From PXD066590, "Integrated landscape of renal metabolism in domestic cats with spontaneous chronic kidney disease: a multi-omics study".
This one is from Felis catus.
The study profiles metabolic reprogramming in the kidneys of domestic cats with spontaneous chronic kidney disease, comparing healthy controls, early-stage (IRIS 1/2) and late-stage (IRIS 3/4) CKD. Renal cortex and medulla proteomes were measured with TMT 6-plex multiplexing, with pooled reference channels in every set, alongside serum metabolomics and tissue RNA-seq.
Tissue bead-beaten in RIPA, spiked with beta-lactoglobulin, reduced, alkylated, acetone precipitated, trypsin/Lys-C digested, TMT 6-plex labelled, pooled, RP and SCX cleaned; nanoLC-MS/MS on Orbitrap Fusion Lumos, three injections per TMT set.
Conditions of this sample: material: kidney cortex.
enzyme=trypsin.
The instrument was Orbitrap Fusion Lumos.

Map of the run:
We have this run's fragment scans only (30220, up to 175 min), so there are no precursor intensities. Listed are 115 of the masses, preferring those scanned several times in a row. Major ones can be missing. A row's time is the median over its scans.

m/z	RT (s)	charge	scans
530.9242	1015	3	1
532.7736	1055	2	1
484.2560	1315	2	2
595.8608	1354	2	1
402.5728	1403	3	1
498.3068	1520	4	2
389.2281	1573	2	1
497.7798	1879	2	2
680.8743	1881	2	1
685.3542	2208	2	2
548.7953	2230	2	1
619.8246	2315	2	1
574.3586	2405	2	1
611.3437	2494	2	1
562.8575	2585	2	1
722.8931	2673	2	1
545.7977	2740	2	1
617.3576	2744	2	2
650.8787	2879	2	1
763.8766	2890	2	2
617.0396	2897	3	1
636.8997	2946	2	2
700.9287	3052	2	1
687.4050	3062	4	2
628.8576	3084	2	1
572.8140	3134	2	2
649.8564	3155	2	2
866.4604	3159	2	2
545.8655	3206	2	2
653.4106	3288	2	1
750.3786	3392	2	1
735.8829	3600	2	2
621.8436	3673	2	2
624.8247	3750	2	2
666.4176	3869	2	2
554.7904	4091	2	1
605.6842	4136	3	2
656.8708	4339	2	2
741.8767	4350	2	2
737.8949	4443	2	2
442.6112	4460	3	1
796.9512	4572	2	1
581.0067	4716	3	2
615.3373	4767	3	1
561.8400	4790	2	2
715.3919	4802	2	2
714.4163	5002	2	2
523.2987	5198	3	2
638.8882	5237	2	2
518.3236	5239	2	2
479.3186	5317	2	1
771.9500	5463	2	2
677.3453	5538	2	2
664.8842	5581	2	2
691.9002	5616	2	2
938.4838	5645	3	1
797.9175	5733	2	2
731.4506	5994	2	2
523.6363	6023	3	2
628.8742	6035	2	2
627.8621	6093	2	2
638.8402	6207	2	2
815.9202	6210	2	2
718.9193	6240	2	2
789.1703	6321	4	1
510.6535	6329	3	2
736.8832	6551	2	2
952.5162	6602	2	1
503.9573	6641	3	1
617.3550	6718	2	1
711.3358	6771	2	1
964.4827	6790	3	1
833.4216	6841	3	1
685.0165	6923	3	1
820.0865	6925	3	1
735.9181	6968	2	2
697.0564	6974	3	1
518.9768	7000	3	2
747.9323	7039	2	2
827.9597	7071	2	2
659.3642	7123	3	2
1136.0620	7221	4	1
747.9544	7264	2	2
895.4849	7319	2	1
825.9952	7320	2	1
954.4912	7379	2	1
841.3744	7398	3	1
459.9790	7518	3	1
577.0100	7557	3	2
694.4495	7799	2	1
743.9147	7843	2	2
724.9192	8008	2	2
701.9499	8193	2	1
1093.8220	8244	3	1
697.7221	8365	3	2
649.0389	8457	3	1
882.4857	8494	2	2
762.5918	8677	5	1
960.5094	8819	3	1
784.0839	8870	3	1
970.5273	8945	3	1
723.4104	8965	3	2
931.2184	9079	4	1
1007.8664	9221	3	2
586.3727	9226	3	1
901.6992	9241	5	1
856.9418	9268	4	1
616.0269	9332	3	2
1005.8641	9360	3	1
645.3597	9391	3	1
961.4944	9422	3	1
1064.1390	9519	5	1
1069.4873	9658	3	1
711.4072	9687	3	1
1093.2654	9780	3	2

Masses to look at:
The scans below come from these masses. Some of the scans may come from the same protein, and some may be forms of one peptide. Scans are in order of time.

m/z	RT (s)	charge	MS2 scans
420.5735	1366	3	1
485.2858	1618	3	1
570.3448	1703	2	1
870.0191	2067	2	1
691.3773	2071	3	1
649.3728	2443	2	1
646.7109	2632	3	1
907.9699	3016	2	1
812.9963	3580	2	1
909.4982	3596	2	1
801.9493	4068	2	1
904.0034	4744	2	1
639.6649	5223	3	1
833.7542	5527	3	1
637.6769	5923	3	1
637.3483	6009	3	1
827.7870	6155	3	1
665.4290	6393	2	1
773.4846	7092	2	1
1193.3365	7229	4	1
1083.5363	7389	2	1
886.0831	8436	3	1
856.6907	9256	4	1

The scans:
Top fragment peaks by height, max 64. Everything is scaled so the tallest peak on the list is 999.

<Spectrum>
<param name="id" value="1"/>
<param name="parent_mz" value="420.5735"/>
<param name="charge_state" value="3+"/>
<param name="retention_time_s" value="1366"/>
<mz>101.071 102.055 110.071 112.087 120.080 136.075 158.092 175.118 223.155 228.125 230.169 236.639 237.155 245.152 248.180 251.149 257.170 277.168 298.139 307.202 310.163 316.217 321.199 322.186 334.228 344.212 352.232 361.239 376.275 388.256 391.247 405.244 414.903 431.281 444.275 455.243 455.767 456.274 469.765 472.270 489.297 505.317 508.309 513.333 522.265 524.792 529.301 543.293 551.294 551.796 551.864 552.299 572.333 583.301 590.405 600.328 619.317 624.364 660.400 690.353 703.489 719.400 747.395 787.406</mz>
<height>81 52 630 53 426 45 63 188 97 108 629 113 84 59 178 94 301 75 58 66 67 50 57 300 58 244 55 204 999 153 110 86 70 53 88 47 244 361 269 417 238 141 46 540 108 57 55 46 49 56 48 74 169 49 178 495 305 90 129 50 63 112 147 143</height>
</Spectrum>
Matches:
1) [+229.1629]-SRPAPAEFR 99%
Matched peaks:
immonium E: 102.055
immonium R-NH3: 112.087
immonium F: 120.080
y1-NH3: 158.092
y1: 175.118
tag ion: 230.169
b2++: 237.155
b3-NH3++: 277.168
internal-PAE: 298.139
y5++: 310.163
b4++: 321.199
y2: 322.186
b6++: 405.244
b2-NH3: 456.274
b7++: 469.765
y4: 522.265
y5: 619.317
b4-NH3: 624.364
y6: 690.353
y7: 787.406

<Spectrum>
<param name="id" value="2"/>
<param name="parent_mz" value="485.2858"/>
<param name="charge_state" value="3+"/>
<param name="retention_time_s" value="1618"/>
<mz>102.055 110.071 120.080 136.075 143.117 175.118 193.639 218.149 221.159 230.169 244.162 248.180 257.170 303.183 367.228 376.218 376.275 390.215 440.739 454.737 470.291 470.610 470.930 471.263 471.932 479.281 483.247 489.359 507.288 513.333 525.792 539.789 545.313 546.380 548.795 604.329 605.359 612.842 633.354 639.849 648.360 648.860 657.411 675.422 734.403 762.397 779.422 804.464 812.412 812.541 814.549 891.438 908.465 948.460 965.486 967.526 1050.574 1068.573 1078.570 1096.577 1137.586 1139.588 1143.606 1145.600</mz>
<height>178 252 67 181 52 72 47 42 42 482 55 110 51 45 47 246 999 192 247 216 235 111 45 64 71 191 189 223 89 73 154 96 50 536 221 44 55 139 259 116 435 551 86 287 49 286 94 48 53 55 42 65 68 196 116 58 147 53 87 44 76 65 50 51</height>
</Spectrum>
Matches:
1) [+229.1629]-RTYEEGLK[+229.1629] 99%
Matched peaks:
immonium E: 102.055
immonium Y: 136.075
b1++: 193.639
tag ion: 230.169
b2++: 244.162
y1: 376.275
b4++: 390.215
b5++: 454.737
b2-NH3: 470.291
prec-H2O+++: 479.281
b6++: 483.247
y2: 489.359
b7++: 539.789
y3: 546.380
b3-NH3: 633.354
y4-H2O: 657.411
y4: 675.422
b4-NH3: 762.397
b4: 779.422
y5: 804.464
b5-NH3: 891.438
b5: 908.465
b6-NH3: 948.460
b6: 965.486
y6: 967.526
y7-H2O: 1050.574
y7: 1068.573
b7: 1078.570

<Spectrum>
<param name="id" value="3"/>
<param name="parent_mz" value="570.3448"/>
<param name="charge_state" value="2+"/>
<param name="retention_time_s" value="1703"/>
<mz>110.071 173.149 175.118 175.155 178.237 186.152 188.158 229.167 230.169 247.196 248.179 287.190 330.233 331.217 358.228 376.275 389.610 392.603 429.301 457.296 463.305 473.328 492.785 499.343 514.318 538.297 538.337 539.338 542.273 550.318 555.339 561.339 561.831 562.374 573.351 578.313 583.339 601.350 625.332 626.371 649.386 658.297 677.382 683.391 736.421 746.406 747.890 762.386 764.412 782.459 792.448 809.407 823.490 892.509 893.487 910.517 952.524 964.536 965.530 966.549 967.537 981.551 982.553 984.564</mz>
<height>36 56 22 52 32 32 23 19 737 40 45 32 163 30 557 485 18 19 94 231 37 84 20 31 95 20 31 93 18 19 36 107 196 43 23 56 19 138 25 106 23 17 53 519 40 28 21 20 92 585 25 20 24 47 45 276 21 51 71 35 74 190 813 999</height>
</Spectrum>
Matches:
1) [+229.1629]-GAGYVSK[+229.1629] 95%
Matched peaks:
tag ion: 230.169
b1: 287.190
a2: 330.233
b2: 358.228
y1: 376.275
y2: 463.305
a4: 550.318
prec-H2O++: 561.339
prec-NH3++: 561.831
y3: 562.374
b4: 578.313
a5: 649.386
b5: 677.382
a6: 736.421
b6-H2O: 746.406
b6: 764.412
y5: 782.459

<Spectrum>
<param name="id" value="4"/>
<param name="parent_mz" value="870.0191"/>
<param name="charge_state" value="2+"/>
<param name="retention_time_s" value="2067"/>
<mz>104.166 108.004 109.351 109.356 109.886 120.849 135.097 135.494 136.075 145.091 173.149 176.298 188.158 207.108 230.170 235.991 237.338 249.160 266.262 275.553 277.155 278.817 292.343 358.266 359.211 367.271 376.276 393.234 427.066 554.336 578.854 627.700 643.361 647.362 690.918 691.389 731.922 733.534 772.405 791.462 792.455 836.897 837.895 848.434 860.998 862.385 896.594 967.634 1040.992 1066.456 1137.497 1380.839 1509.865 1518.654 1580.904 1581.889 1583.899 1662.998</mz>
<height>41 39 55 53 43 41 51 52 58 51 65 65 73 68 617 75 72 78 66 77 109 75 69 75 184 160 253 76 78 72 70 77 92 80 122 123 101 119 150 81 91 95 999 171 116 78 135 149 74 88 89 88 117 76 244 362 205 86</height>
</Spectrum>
Matches:
1) [+229.1629]-ELGNEAYK[+229.1629]K[+229.1629] 99%
Matched peaks:
immonium Y: 136.075
tag ion: 230.170
y1-H2O: 358.266
b1: 359.211
y1: 376.276
b4: 643.361
y8++: 690.918
y2: 733.534
b5: 772.405
y3: 896.594
y4: 967.634

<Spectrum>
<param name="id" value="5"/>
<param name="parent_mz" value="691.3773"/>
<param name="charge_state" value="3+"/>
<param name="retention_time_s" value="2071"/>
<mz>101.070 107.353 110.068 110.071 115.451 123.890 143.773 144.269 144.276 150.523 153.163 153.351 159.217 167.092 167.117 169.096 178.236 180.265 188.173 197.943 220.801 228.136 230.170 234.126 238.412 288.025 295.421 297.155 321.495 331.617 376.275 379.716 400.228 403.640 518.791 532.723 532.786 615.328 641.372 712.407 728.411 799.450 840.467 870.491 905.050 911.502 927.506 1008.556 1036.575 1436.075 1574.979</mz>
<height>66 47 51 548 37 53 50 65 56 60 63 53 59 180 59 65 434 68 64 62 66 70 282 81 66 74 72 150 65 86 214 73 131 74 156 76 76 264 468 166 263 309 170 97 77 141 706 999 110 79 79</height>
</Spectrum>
Matches:
1) [+229.1629]-EANALAAGHPAQAPAINAR 99%
Matched peaks:
immonium Q: 101.070
immonium H: 110.071
internal-PA: 169.096
tag ion: 230.170
internal-PAQ: 297.155
b9++: 532.786
b4: 615.328
y6: 641.372
y7: 712.407
b5: 728.411
b6: 799.450
y8: 840.467
b7: 870.491
y9: 911.502
b8: 927.506
y10: 1008.556

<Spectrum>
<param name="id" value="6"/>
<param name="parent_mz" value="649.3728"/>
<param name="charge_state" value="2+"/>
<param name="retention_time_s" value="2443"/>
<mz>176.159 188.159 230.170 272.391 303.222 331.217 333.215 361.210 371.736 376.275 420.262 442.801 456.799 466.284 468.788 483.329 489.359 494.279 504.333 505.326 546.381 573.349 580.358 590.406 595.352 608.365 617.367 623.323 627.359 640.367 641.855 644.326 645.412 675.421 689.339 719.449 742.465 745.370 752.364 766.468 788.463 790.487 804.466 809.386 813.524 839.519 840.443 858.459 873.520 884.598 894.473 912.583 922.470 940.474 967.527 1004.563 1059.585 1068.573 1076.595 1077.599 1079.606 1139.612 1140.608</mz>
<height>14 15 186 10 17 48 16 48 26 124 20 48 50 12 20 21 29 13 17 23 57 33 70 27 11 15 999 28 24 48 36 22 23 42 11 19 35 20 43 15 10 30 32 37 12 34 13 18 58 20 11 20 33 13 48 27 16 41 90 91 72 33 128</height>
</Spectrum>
Against scan 2, the neutral mass is about 156.10 Da lighter. The peaks in common include scan 2's y1, y2, y3, y4, y5 and y6. Shifted by that mass: that scan's b4 to 623.323 (b3 here), b5 to 752.364 (b4 here), b6 to 809.386 (b5 here), b7 to 922.470 (b6 here).
Matches:
1) [+229.1629]-TYEEGLK[+229.1629] 99%
Matched peaks:
tag ion: 230.170
a1: 303.222
b1: 331.217
y1: 376.275
a2: 466.284
y2: 489.359
b2: 494.279
y3: 546.381
b3: 623.323
prec-H2O++: 640.367
y4: 675.421
b4: 752.364
y5: 804.466
b5: 809.386
a6: 894.473
b6: 922.470
y6: 967.527

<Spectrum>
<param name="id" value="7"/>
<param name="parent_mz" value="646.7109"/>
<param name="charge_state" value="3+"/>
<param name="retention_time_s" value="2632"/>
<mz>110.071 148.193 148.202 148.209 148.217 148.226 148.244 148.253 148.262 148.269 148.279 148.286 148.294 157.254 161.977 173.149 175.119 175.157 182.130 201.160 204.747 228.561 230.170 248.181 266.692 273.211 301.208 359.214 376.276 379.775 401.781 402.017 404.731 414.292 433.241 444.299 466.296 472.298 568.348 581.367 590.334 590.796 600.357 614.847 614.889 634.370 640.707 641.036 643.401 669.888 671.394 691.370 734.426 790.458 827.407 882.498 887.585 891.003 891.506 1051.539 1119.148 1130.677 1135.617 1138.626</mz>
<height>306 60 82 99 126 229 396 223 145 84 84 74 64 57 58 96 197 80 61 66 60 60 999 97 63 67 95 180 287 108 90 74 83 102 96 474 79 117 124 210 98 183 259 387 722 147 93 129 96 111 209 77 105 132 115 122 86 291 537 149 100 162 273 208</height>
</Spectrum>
Matches:
1) [+229.1629]-ELQAHGADELLK[+229.1629]R 99%
Matched peaks:
immonium H: 110.071
y1: 175.119
tag ion: 230.170
y2++: 266.692
b1: 359.214
y4++: 379.775
b5++: 404.731
b6++: 433.241
y5++: 444.299
b2: 472.298
b9++: 590.796
b3: 600.357
y9++: 634.370
prec-H2O+++: 640.707
prec-NH3+++: 641.036
a4: 643.401
y10++: 669.888
b4: 671.394
y12++: 790.458
b12++: 882.498
y5: 887.585
b8: 1051.539
y8: 1130.677

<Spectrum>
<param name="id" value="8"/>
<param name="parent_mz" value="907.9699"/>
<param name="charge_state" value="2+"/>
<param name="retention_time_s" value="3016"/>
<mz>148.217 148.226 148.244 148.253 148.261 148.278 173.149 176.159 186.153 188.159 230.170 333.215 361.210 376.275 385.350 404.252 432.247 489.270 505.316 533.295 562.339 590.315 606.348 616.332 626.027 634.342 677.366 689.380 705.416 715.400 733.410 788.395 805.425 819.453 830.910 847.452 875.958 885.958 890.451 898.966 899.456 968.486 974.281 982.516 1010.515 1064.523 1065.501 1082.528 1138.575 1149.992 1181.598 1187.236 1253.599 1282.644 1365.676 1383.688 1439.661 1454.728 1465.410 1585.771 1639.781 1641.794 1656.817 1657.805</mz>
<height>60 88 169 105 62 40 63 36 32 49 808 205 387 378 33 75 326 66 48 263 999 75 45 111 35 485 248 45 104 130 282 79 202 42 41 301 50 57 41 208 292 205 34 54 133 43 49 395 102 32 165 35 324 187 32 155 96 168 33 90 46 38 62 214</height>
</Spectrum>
Matches:
1) [+229.1629]-MATTVNYQDGEK[+229.1629] 99%
Matched peaks:
tag ion: 230.170
a1: 333.215
b1: 361.210
y1: 376.275
a2: 404.252
b2: 432.247
y2: 505.316
b3: 533.295
y3: 562.339
a4: 606.348
b4-H2O: 616.332
b4: 634.342
y4: 677.366
a5: 705.416
b5-H2O: 715.400
b5: 733.410
y5-NH3: 788.395
y5: 805.425
a6: 819.453
b6: 847.452
prec-H2O++: 898.966
prec-NH3++: 899.456
y6: 968.486
a7: 982.516
b7: 1010.515
y7-H2O: 1064.523
y7-NH3: 1065.501
y7: 1082.528
b8: 1138.575
y8: 1181.598
b9: 1253.599
y9: 1282.644
y10-H2O: 1365.676
y10: 1383.688
b11: 1439.661
y11: 1454.728

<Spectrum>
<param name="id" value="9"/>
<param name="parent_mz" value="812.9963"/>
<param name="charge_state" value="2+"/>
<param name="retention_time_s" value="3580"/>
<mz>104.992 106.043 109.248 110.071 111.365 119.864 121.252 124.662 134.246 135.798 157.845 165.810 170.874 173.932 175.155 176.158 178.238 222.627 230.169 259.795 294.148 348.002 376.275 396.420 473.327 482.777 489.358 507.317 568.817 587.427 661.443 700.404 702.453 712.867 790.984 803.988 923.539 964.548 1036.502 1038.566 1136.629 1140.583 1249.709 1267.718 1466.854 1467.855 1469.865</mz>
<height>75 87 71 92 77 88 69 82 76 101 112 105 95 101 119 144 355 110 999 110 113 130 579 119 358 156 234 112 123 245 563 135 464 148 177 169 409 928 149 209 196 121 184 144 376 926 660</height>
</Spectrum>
Matches:
1) [+229.1629]-K[+229.1629]DFDTALK[+229.1629] 98%
Matched peaks:
tag ion: 230.169
y1: 376.275
b4++: 482.777
y2: 489.358
b6++: 568.817
b1: 587.427
y4: 661.443
b2: 702.453
prec-H2O++: 803.988
y6: 923.539
b4: 964.548
y7: 1038.566
b6: 1136.629
b7: 1249.709

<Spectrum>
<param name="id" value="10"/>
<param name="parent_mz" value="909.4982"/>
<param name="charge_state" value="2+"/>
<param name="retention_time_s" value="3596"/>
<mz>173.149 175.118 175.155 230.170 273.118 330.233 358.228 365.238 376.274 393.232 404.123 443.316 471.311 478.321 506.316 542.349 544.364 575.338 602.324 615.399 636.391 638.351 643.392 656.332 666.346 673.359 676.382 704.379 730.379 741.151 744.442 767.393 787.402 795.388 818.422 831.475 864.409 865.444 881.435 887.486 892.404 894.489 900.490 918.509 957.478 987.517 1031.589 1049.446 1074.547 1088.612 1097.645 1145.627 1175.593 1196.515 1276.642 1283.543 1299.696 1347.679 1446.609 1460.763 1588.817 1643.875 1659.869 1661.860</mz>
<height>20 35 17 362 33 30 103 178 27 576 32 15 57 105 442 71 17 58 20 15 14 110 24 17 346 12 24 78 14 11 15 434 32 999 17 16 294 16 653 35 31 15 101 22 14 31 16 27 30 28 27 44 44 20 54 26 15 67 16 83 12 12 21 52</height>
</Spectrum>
Matches:
1) [+229.1629]-QLATTSSLGGPGSGSLR 99%
Matched peaks:
y1: 175.118
tag ion: 230.170
a1: 330.233
b1: 358.228
a2: 443.316
b2: 471.311
b3: 542.349
a4: 615.399
b4: 643.392
y7-NH3: 656.332
y7: 673.359
y8: 730.379
b5: 744.442
y9: 787.402
b6: 831.475
y10: 900.490
b7: 918.509
y11: 987.517
b8: 1031.589
y12: 1074.547
b9: 1088.612
b10: 1145.627
y13: 1175.593
y14: 1276.642
b12: 1299.696
y15: 1347.679
y16: 1460.763
b16: 1643.875

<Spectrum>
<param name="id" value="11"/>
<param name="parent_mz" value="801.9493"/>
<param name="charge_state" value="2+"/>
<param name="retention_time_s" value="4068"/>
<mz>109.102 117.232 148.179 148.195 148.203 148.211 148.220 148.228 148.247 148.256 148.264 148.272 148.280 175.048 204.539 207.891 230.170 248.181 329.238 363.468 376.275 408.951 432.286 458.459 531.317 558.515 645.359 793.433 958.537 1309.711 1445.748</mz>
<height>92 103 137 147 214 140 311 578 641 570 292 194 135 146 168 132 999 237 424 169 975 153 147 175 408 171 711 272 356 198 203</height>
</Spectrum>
Matches:
1) [+229.1629]-VMANPEQIDK[+229.1629] 70%
2) something else 30%
Matched peaks:
tag ion: 230.170
b1: 329.238
y1: 376.275
a2: 432.286
b3: 531.317
b4: 645.359
prec-NH3++: 793.433
y6: 958.537

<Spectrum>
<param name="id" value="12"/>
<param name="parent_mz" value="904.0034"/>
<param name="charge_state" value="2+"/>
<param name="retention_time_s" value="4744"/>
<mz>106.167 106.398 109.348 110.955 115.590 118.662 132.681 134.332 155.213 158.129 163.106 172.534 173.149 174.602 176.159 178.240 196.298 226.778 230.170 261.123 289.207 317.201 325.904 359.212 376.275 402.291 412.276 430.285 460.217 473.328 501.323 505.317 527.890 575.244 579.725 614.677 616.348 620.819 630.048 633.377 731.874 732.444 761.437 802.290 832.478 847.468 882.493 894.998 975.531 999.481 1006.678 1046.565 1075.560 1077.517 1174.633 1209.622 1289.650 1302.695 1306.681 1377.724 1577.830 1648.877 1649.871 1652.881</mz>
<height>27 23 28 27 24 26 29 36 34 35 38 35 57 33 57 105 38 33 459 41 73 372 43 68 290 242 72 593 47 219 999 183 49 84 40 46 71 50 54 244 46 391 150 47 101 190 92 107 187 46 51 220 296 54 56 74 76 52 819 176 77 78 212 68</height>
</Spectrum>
Matches:
1) [+229.1629]-SLAPYAQDVQEK[+229.1629] 99%
Matched peaks:
tag ion: 230.170
internal-PY: 261.123
a1: 289.207
b1: 317.201
y1: 376.275
a2: 402.291
b2-H2O: 412.276
b2: 430.285
internal-PYAQ: 460.217
a3: 473.328
b3: 501.323
y2: 505.317
internal-PYAQD: 575.244
y3-NH3: 616.348
y3: 633.377
y4: 732.444
b5: 761.437
b6: 832.478
y5: 847.468
prec-H2O++: 894.998
y6: 975.531
y7: 1046.565
b8: 1075.560
b9: 1174.633
y8: 1209.622
y9-NH3: 1289.650
b10: 1302.695
y9: 1306.681
y10: 1377.724

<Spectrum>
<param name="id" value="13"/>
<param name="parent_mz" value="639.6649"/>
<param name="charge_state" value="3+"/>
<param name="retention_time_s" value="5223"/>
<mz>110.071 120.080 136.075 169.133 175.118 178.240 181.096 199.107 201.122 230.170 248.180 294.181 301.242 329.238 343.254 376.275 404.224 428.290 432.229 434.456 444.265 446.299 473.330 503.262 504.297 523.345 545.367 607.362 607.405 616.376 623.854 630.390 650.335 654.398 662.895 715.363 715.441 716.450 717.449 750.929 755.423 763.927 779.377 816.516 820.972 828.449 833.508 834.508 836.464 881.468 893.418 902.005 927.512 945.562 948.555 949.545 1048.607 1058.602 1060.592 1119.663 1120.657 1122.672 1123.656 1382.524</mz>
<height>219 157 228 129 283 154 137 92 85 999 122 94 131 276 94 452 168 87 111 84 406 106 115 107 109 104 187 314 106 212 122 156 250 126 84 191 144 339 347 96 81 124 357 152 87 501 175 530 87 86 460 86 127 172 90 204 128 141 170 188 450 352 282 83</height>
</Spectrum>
Matches:
1) [+229.1629]-SDAFENPVLQQHFR 99%
Matched peaks:
immonium H: 110.071
immonium F: 120.080
y1: 175.118
tag ion: 230.170
b2: 432.229
b3: 503.262
b4: 650.335
y5: 715.363
b5: 779.377
y6: 828.449
b6: 893.418
y7: 927.512

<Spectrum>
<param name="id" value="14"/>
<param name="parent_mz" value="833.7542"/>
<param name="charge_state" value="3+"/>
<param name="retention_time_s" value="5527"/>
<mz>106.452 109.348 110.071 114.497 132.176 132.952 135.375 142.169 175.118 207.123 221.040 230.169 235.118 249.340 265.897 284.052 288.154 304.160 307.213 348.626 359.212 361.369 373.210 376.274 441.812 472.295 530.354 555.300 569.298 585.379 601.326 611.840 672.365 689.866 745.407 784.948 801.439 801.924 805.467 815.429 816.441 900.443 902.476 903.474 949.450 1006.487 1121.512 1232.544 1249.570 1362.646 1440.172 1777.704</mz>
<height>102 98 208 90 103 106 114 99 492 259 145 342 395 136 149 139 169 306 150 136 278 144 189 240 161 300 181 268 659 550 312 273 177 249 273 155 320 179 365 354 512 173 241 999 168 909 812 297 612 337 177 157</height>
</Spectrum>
Matches:
1) [+229.1629]-EIIC[+57.0215]ASPHIQN[+0.9840]GNYAPESIR 99%
Matched peaks:
immonium H: 110.071
y1: 175.118
internal-PH-CO: 207.123
tag ion: 230.169
internal-PH: 235.118
b1: 359.212
b2: 472.295
b8++: 569.298
b3: 585.379
y5: 601.326
y6: 672.365
b10++: 689.866
b4: 745.407
b5: 816.441
b6: 903.474
y9: 1006.487
y10: 1121.512
y11-NH3: 1232.544
y11: 1249.570
y12: 1362.646

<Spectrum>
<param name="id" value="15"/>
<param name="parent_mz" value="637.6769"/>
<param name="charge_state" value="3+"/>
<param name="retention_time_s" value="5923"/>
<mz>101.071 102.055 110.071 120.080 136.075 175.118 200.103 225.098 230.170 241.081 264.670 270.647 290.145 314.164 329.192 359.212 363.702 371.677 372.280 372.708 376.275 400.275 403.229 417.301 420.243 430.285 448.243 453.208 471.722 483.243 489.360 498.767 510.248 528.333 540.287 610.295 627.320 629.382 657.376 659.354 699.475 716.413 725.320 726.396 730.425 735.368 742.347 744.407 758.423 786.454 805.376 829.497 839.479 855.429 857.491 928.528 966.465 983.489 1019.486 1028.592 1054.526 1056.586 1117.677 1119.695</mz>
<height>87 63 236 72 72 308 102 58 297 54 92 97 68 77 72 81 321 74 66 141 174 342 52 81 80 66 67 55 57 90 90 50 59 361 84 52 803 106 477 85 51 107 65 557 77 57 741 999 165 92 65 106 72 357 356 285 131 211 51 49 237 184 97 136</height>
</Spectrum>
Matches:
1) [+229.1629]-GLQESLAQLN[+0.9840]SHLDR 99%
Matched peaks:
immonium Q: 101.071
immonium E: 102.055
immonium H: 110.071
y1: 175.118
internal-AQ: 200.103
internal-SH: 225.098
tag ion: 230.170
y4++: 270.647
y2: 290.145
y5++: 314.164
y6++: 371.677
a2: 372.280
b2: 400.275
y3: 403.229
internal-LN[+0.9840]SH: 453.208
y8-H2O++: 483.243
b3: 528.333
y4: 540.287
y5-NH3: 610.295
y5: 627.320
a4: 629.382
b4: 657.376
a5: 716.413
y6-NH3: 725.320
b5-H2O: 726.396
y6: 742.347
b5: 744.407
a6: 829.497
b6-H2O: 839.479
y7: 855.429
b6: 857.491
b7: 928.528
y8-NH3: 966.465
y8: 983.489
a8: 1028.592
y9: 1054.526
b8: 1056.586

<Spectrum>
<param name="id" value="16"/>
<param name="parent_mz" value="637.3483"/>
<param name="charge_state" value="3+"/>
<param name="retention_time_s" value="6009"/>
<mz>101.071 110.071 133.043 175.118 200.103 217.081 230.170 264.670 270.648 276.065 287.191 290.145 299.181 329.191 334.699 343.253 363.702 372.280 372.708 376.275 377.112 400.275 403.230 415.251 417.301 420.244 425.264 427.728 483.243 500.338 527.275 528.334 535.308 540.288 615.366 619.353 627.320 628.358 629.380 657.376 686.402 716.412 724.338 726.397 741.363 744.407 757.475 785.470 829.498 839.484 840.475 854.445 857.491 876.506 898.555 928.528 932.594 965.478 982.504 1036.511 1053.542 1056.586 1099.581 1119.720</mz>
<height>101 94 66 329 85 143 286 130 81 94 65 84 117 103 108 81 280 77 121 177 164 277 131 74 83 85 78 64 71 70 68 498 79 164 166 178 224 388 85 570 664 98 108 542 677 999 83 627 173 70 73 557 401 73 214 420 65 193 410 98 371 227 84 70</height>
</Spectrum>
Relative to scan 15, this peptide measures about 0.99 Da lighter. Shared peaks include scan 15's b7, b8, y1, y2, y3, y4, y4++ and y5. Moved by the same mass: that scan's y6 to 741.363, y7 to 854.445, y8 to 982.504, y9 to 1053.542.
Matches:
1) [+229.1629]-GLQESLAQLNSHLDR 99%
Matched peaks:
immonium Q: 101.071
immonium H: 110.071
y1: 175.118
internal-AQ: 200.103
internal-ES: 217.081
tag ion: 230.170
y4++: 270.648
b1: 287.191
y2: 290.145
a2: 372.280
b2: 400.275
y3: 403.230
y7++: 427.728
y8-NH3++: 483.243
a3: 500.338
y9++: 527.275
b3: 528.334
y4: 540.288
y5: 627.320
a4: 629.380
b4: 657.376
a5: 716.412
y6-NH3: 724.338
b5-H2O: 726.397
y6: 741.363
b5: 744.407
a6: 829.498
b6-H2O: 839.484
y7: 854.445
b6: 857.491
b7: 928.528
y8-NH3: 965.478
y8: 982.504
y9-NH3: 1036.511
y9: 1053.542
b8: 1056.586

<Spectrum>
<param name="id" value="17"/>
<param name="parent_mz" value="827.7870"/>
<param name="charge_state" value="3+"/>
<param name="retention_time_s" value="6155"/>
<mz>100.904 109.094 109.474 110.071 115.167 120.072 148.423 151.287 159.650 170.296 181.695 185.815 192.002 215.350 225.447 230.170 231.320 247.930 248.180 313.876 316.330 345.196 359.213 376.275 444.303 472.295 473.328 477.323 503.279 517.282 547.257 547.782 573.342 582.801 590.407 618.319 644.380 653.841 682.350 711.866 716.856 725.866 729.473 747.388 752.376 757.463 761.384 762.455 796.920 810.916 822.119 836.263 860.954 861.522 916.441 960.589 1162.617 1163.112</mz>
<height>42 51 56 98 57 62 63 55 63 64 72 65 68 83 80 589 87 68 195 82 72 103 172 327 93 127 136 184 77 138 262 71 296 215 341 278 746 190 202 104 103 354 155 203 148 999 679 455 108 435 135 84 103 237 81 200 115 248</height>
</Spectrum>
Matches:
1) [+229.1629]-DSDK[+229.1629]EMAAGSAVVGDITK[+229.1629] 99%
Matched peaks:
tag ion: 230.170
b1: 345.196
y1: 376.275
y2: 477.323
b5++: 517.282
b3: 547.257
b6++: 582.801
y3: 590.407
b7++: 618.319
b8++: 653.841
b9++: 682.350
b10-H2O++: 716.856
b10++: 725.866
b11-H2O++: 752.376
b11++: 761.384
y5: 762.455
b12++: 810.916
prec-NH3+++: 822.119
y6: 861.522
y7: 960.589

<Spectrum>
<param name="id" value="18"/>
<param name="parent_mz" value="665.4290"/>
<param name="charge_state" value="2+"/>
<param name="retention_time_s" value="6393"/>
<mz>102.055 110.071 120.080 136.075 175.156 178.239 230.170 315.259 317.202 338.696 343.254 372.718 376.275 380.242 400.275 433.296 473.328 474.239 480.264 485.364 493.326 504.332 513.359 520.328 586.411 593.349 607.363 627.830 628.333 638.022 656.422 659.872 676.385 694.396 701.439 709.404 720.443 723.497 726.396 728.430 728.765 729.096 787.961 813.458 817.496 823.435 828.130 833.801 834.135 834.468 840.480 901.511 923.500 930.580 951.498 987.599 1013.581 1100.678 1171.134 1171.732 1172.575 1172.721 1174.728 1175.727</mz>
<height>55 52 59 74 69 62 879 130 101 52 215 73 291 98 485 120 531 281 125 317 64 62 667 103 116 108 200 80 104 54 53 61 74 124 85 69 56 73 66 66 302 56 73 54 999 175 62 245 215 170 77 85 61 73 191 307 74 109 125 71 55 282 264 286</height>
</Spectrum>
Matches:
1) [+229.1629]-LGLPLSSGK[+229.1629] 99%
Matched peaks:
tag ion: 230.170
a1: 315.259
b1: 343.254
y1: 376.275
b2: 400.275
y2: 433.296
a3: 485.364
b3: 513.359
y3: 520.328
y4: 607.363
prec-H2O++: 656.422
y5: 720.443
b5: 723.497
y6: 817.496
y7: 930.580
y8: 987.599

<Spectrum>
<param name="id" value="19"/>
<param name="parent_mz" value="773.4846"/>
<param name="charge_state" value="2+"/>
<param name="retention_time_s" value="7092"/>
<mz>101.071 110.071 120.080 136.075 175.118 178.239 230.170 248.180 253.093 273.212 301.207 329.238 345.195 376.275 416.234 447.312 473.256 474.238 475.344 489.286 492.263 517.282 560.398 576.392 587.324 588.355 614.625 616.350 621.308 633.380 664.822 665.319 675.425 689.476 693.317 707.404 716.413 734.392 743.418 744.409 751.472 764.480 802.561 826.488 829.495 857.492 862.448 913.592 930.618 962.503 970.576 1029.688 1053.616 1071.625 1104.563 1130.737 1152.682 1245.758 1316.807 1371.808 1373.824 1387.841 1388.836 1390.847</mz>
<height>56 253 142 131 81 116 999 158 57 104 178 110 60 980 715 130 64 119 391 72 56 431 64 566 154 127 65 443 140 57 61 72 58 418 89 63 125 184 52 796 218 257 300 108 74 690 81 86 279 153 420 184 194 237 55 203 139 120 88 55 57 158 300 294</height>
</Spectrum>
Matches:
1) [+229.1629]-ADTVQLLTVK[+229.1629] 99%
Matched peaks:
immonium Q: 101.071
tag ion: 230.170
a1: 273.212
b1: 301.207
y1: 376.275
b2: 416.234
y2: 475.344
a3: 489.286
b3: 517.282
y3: 576.392
a4: 588.355
b4: 616.350
y4: 689.476
a5: 716.413
b5: 744.409
prec-H2O++: 764.480
y5: 802.561
a6: 829.495
b6: 857.492
y6-NH3: 913.592
y6: 930.618
b7: 970.576
y7: 1029.688
b8-H2O: 1053.616
b8: 1071.625
y8: 1130.737
b9-H2O: 1152.682
y9: 1245.758

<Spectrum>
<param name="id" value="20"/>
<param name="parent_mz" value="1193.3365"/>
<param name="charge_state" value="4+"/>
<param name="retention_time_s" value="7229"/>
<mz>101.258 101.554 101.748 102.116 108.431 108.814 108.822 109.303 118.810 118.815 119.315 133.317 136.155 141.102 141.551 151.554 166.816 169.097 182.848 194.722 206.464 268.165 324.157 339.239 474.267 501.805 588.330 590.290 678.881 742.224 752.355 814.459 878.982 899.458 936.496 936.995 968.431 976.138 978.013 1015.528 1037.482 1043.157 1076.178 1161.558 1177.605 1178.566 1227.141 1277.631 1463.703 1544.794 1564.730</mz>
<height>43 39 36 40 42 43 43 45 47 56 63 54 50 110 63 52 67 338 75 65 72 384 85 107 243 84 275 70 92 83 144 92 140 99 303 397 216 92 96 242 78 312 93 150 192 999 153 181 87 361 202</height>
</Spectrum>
Matches:
1) [+229.1629]-RSDGK[+229.1629]PEQATVEDTGPPEVNEDDSDVPAVVPLSEYDAVER 90%
Matched peaks:
internal-PA-CO: 141.102
internal-PA: 169.097
internal-VPA: 268.165
y4: 474.267
b5++: 501.805
b3: 588.330
b8++: 678.881
y6: 752.355
b11++: 814.459
b12++: 878.982
b13++: 936.496
b13++ M+1: 936.995
y8: 968.431
b14-H2O++: 978.013
b15++: 1015.528
b25+++: 1043.157
b26+++: 1076.178
y10: 1178.566
y11: 1277.631
y14: 1544.794

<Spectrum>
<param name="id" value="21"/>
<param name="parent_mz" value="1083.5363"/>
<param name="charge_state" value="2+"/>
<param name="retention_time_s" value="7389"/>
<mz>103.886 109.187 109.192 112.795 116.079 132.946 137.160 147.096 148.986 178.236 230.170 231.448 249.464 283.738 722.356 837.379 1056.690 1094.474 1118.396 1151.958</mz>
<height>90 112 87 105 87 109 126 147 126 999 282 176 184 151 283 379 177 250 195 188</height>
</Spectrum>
Matches:
1) [+229.1629]-FTEDDQEYQEYLK[+229.1629] 90%
Matched peaks:
tag ion: 230.170
b4: 722.356
b5: 837.379
b7: 1094.474

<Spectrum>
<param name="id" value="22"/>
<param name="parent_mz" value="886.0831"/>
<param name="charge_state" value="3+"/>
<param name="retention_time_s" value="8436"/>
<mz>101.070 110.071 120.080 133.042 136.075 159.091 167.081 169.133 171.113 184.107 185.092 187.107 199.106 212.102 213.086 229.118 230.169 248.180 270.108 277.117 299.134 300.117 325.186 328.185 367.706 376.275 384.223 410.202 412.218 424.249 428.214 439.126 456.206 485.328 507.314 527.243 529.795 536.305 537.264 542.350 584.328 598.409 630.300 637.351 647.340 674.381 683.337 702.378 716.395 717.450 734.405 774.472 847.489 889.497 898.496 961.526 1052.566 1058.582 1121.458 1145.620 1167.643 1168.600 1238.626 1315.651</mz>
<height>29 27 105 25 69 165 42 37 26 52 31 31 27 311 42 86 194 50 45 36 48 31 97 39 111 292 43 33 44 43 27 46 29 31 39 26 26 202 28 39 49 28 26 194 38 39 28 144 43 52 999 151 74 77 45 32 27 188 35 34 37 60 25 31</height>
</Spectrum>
Matches:
1) VGPDSVQC[+57.0215]YDFGWSPNLPTC[+57.0215]K[+229.1629] 99%
Matched peaks:
immonium Q: 101.070
immonium F: 120.080
immonium C(cam): 133.042
immonium Y: 136.075
immonium W: 159.091
internal-SP-H2O: 167.081
internal-PT-CO: 171.113
internal-PN-CO: 184.107
internal-SP: 185.092
internal-SV: 187.107
internal-PT: 199.106
internal-PN: 212.102
internal-PD: 213.086
tag ion: 230.169
internal-GPD: 270.108
internal-SPN: 299.134
internal-PDS: 300.117
internal-PNL: 325.186
y4++: 367.706
y1: 376.275
internal-SPNL: 412.218
y5++: 424.249
a5: 428.214
internal-C[+57.0215]YD: 439.126
b5: 456.206
internal-PDSVQ: 527.243
y7++: 529.795
y2: 536.305
b6-H2O: 537.264
y3: 637.351
b7: 683.337
y4-H2O: 716.395
y4: 734.405
y5: 847.489
y6: 961.526
y7: 1058.582
b10: 1121.458
y8: 1145.620

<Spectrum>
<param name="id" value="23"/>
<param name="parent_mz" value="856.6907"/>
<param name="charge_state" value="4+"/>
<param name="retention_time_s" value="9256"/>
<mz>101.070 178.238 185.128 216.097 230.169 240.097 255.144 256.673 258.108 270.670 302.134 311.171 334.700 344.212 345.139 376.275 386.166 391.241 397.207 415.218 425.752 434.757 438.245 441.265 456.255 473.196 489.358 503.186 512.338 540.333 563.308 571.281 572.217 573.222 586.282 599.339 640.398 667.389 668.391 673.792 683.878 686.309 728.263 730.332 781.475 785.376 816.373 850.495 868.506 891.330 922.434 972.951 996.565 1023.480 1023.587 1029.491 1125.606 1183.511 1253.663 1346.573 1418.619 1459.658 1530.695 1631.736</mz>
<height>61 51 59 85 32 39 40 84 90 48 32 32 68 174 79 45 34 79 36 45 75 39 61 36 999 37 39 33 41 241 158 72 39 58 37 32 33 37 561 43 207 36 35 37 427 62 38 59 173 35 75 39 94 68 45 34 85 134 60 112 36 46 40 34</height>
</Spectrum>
Matches:
1) [+229.1629]-NPVQISQEQLLALETALYC[+57.0215]THVDDPSPR 99%
Matched peaks:
immonium Q: 101.070
internal-LA: 185.128
internal-SQ: 216.097
tag ion: 230.169
internal-QE-H2O: 240.097
y2-NH3: 255.144
internal-QE: 258.108
internal-ETA: 302.134
b1: 344.212
internal-SQE: 345.139
internal-QEQ: 386.166
internal-ALET: 415.218
y4-H2O: 438.245
b2: 441.265
y4: 456.255
internal-SQEQ: 473.196
a3: 512.338
b3: 540.333
y5: 571.281
a4: 640.398
b4: 668.391
y11++: 673.792
y6: 686.309
y12++: 730.332
b5: 781.475
y7: 785.376
y14++: 816.373
b6-H2O: 850.495
b6: 868.506
y8: 922.434
y17++: 972.951
b7: 996.565
y9: 1023.480
y18++: 1029.491
b8: 1125.606
y10: 1183.511
b9: 1253.663
y11: 1346.573
y12: 1459.658
y13: 1530.695
y14: 1631.736

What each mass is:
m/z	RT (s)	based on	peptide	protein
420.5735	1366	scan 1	[+229.1629]-SRPAPAEFR	Sulfurtransferase (A0ABI7XSB2)
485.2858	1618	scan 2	[+229.1629]-RTYEEGLK[+229.1629]	STIP1
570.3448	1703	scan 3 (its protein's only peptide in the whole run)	[+229.1629]-GAGYVSK[+229.1629]	GALNS (rests on one peptide)
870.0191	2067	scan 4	[+229.1629]-ELGNEAYK[+229.1629]K[+229.1629]	STIP1
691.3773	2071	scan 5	[+229.1629]-EANALAAGHPAQAPAINAR	SPTBN2
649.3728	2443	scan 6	[+229.1629]-TYEEGLK[+229.1629]	STIP1
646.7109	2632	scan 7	[+229.1629]-ELQAHGADELLK[+229.1629]R	ARPC2
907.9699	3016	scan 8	[+229.1629]-MATTVNYQDGEK[+229.1629]	CFH
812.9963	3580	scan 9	[+229.1629]-K[+229.1629]DFDTALK[+229.1629]	STIP1
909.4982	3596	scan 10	[+229.1629]-QLATTSSLGGPGSGSLR	KRT19
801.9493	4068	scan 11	[+229.1629]-VMANPEQIDK[+229.1629] (uncertain)	XRCC6, if the peptide is right
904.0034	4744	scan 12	[+229.1629]-SLAPYAQDVQEK[+229.1629]	APOA4
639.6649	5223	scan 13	[+229.1629]-SDAFENPVLQQHFR	XRCC6
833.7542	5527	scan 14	[+229.1629]-EIIC[+57.0215]ASPHIQN[+0.9840]GNYAPESIR	CFH
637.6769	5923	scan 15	[+229.1629]-GLQESLAQLN[+0.9840]SHLDR	APOA4
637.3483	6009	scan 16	[+229.1629]-GLQESLAQLNSHLDR	APOA4
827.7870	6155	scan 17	[+229.1629]-DSDK[+229.1629]EMAAGSAVVGDITK[+229.1629]	AKAP12
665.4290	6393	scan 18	[+229.1629]-LGLPLSSGK[+229.1629]	Sulfurtransferase (A0ABI7XSB2)
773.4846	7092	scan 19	[+229.1629]-ADTVQLLTVK[+229.1629]	AKAP12
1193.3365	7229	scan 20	[+229.1629]-RSDGK[+229.1629]PEQATVEDTGPPEVNEDDSDVPAVVPLSEYDAVER	AKAP12
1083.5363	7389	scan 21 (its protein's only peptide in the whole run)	[+229.1629]-FTEDDQEYQEYLK[+229.1629]	UBE2A (rests on one peptide)
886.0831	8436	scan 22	VGPDSVQC[+57.0215]YDFGWSPNLPTC[+57.0215]K[+229.1629]	CFH
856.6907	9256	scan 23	[+229.1629]-NPVQISQEQLLALETALYC[+57.0215]THVDDPSPR	CA12

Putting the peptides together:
- Scans 1 and 18: 2 peptides of Sulfurtransferase (A0ABI7XSB2). These scans cover residues 444-461 of its 603 residues.
- Scans 2, 4, 6 and 9: 4 peptides of Stress-induced-phosphoprotein 1 (STIP1, A0ABI8AM07). These scans cover residues 93-100 and 230-246 of its 630 residues.
- Scans 8, 14 and 22: 3 peptides of Sushi domain-containing protein (CFH, A0ABI7ZF47). These scans cover residues 264-283, 603-623 and 822-833 of its 1181 residues.
- Scans 12, 15 and 16: 2 peptides of Apolipoprotein A-IV (APOA4, M3W955). These scans cover residues 222-233 and 284-298 of its 382 residues.
- Scans 17, 19 and 20: 3 peptides of A kinase-anchoring proteins AKAP-5 and AKAP-12 calmodulin (CaM)-binding domain-containing protein (AKAP12, A0ABI7Y1Y1). These scans cover residues 21-38, 95-104 and 712-751 of its 1675 residues.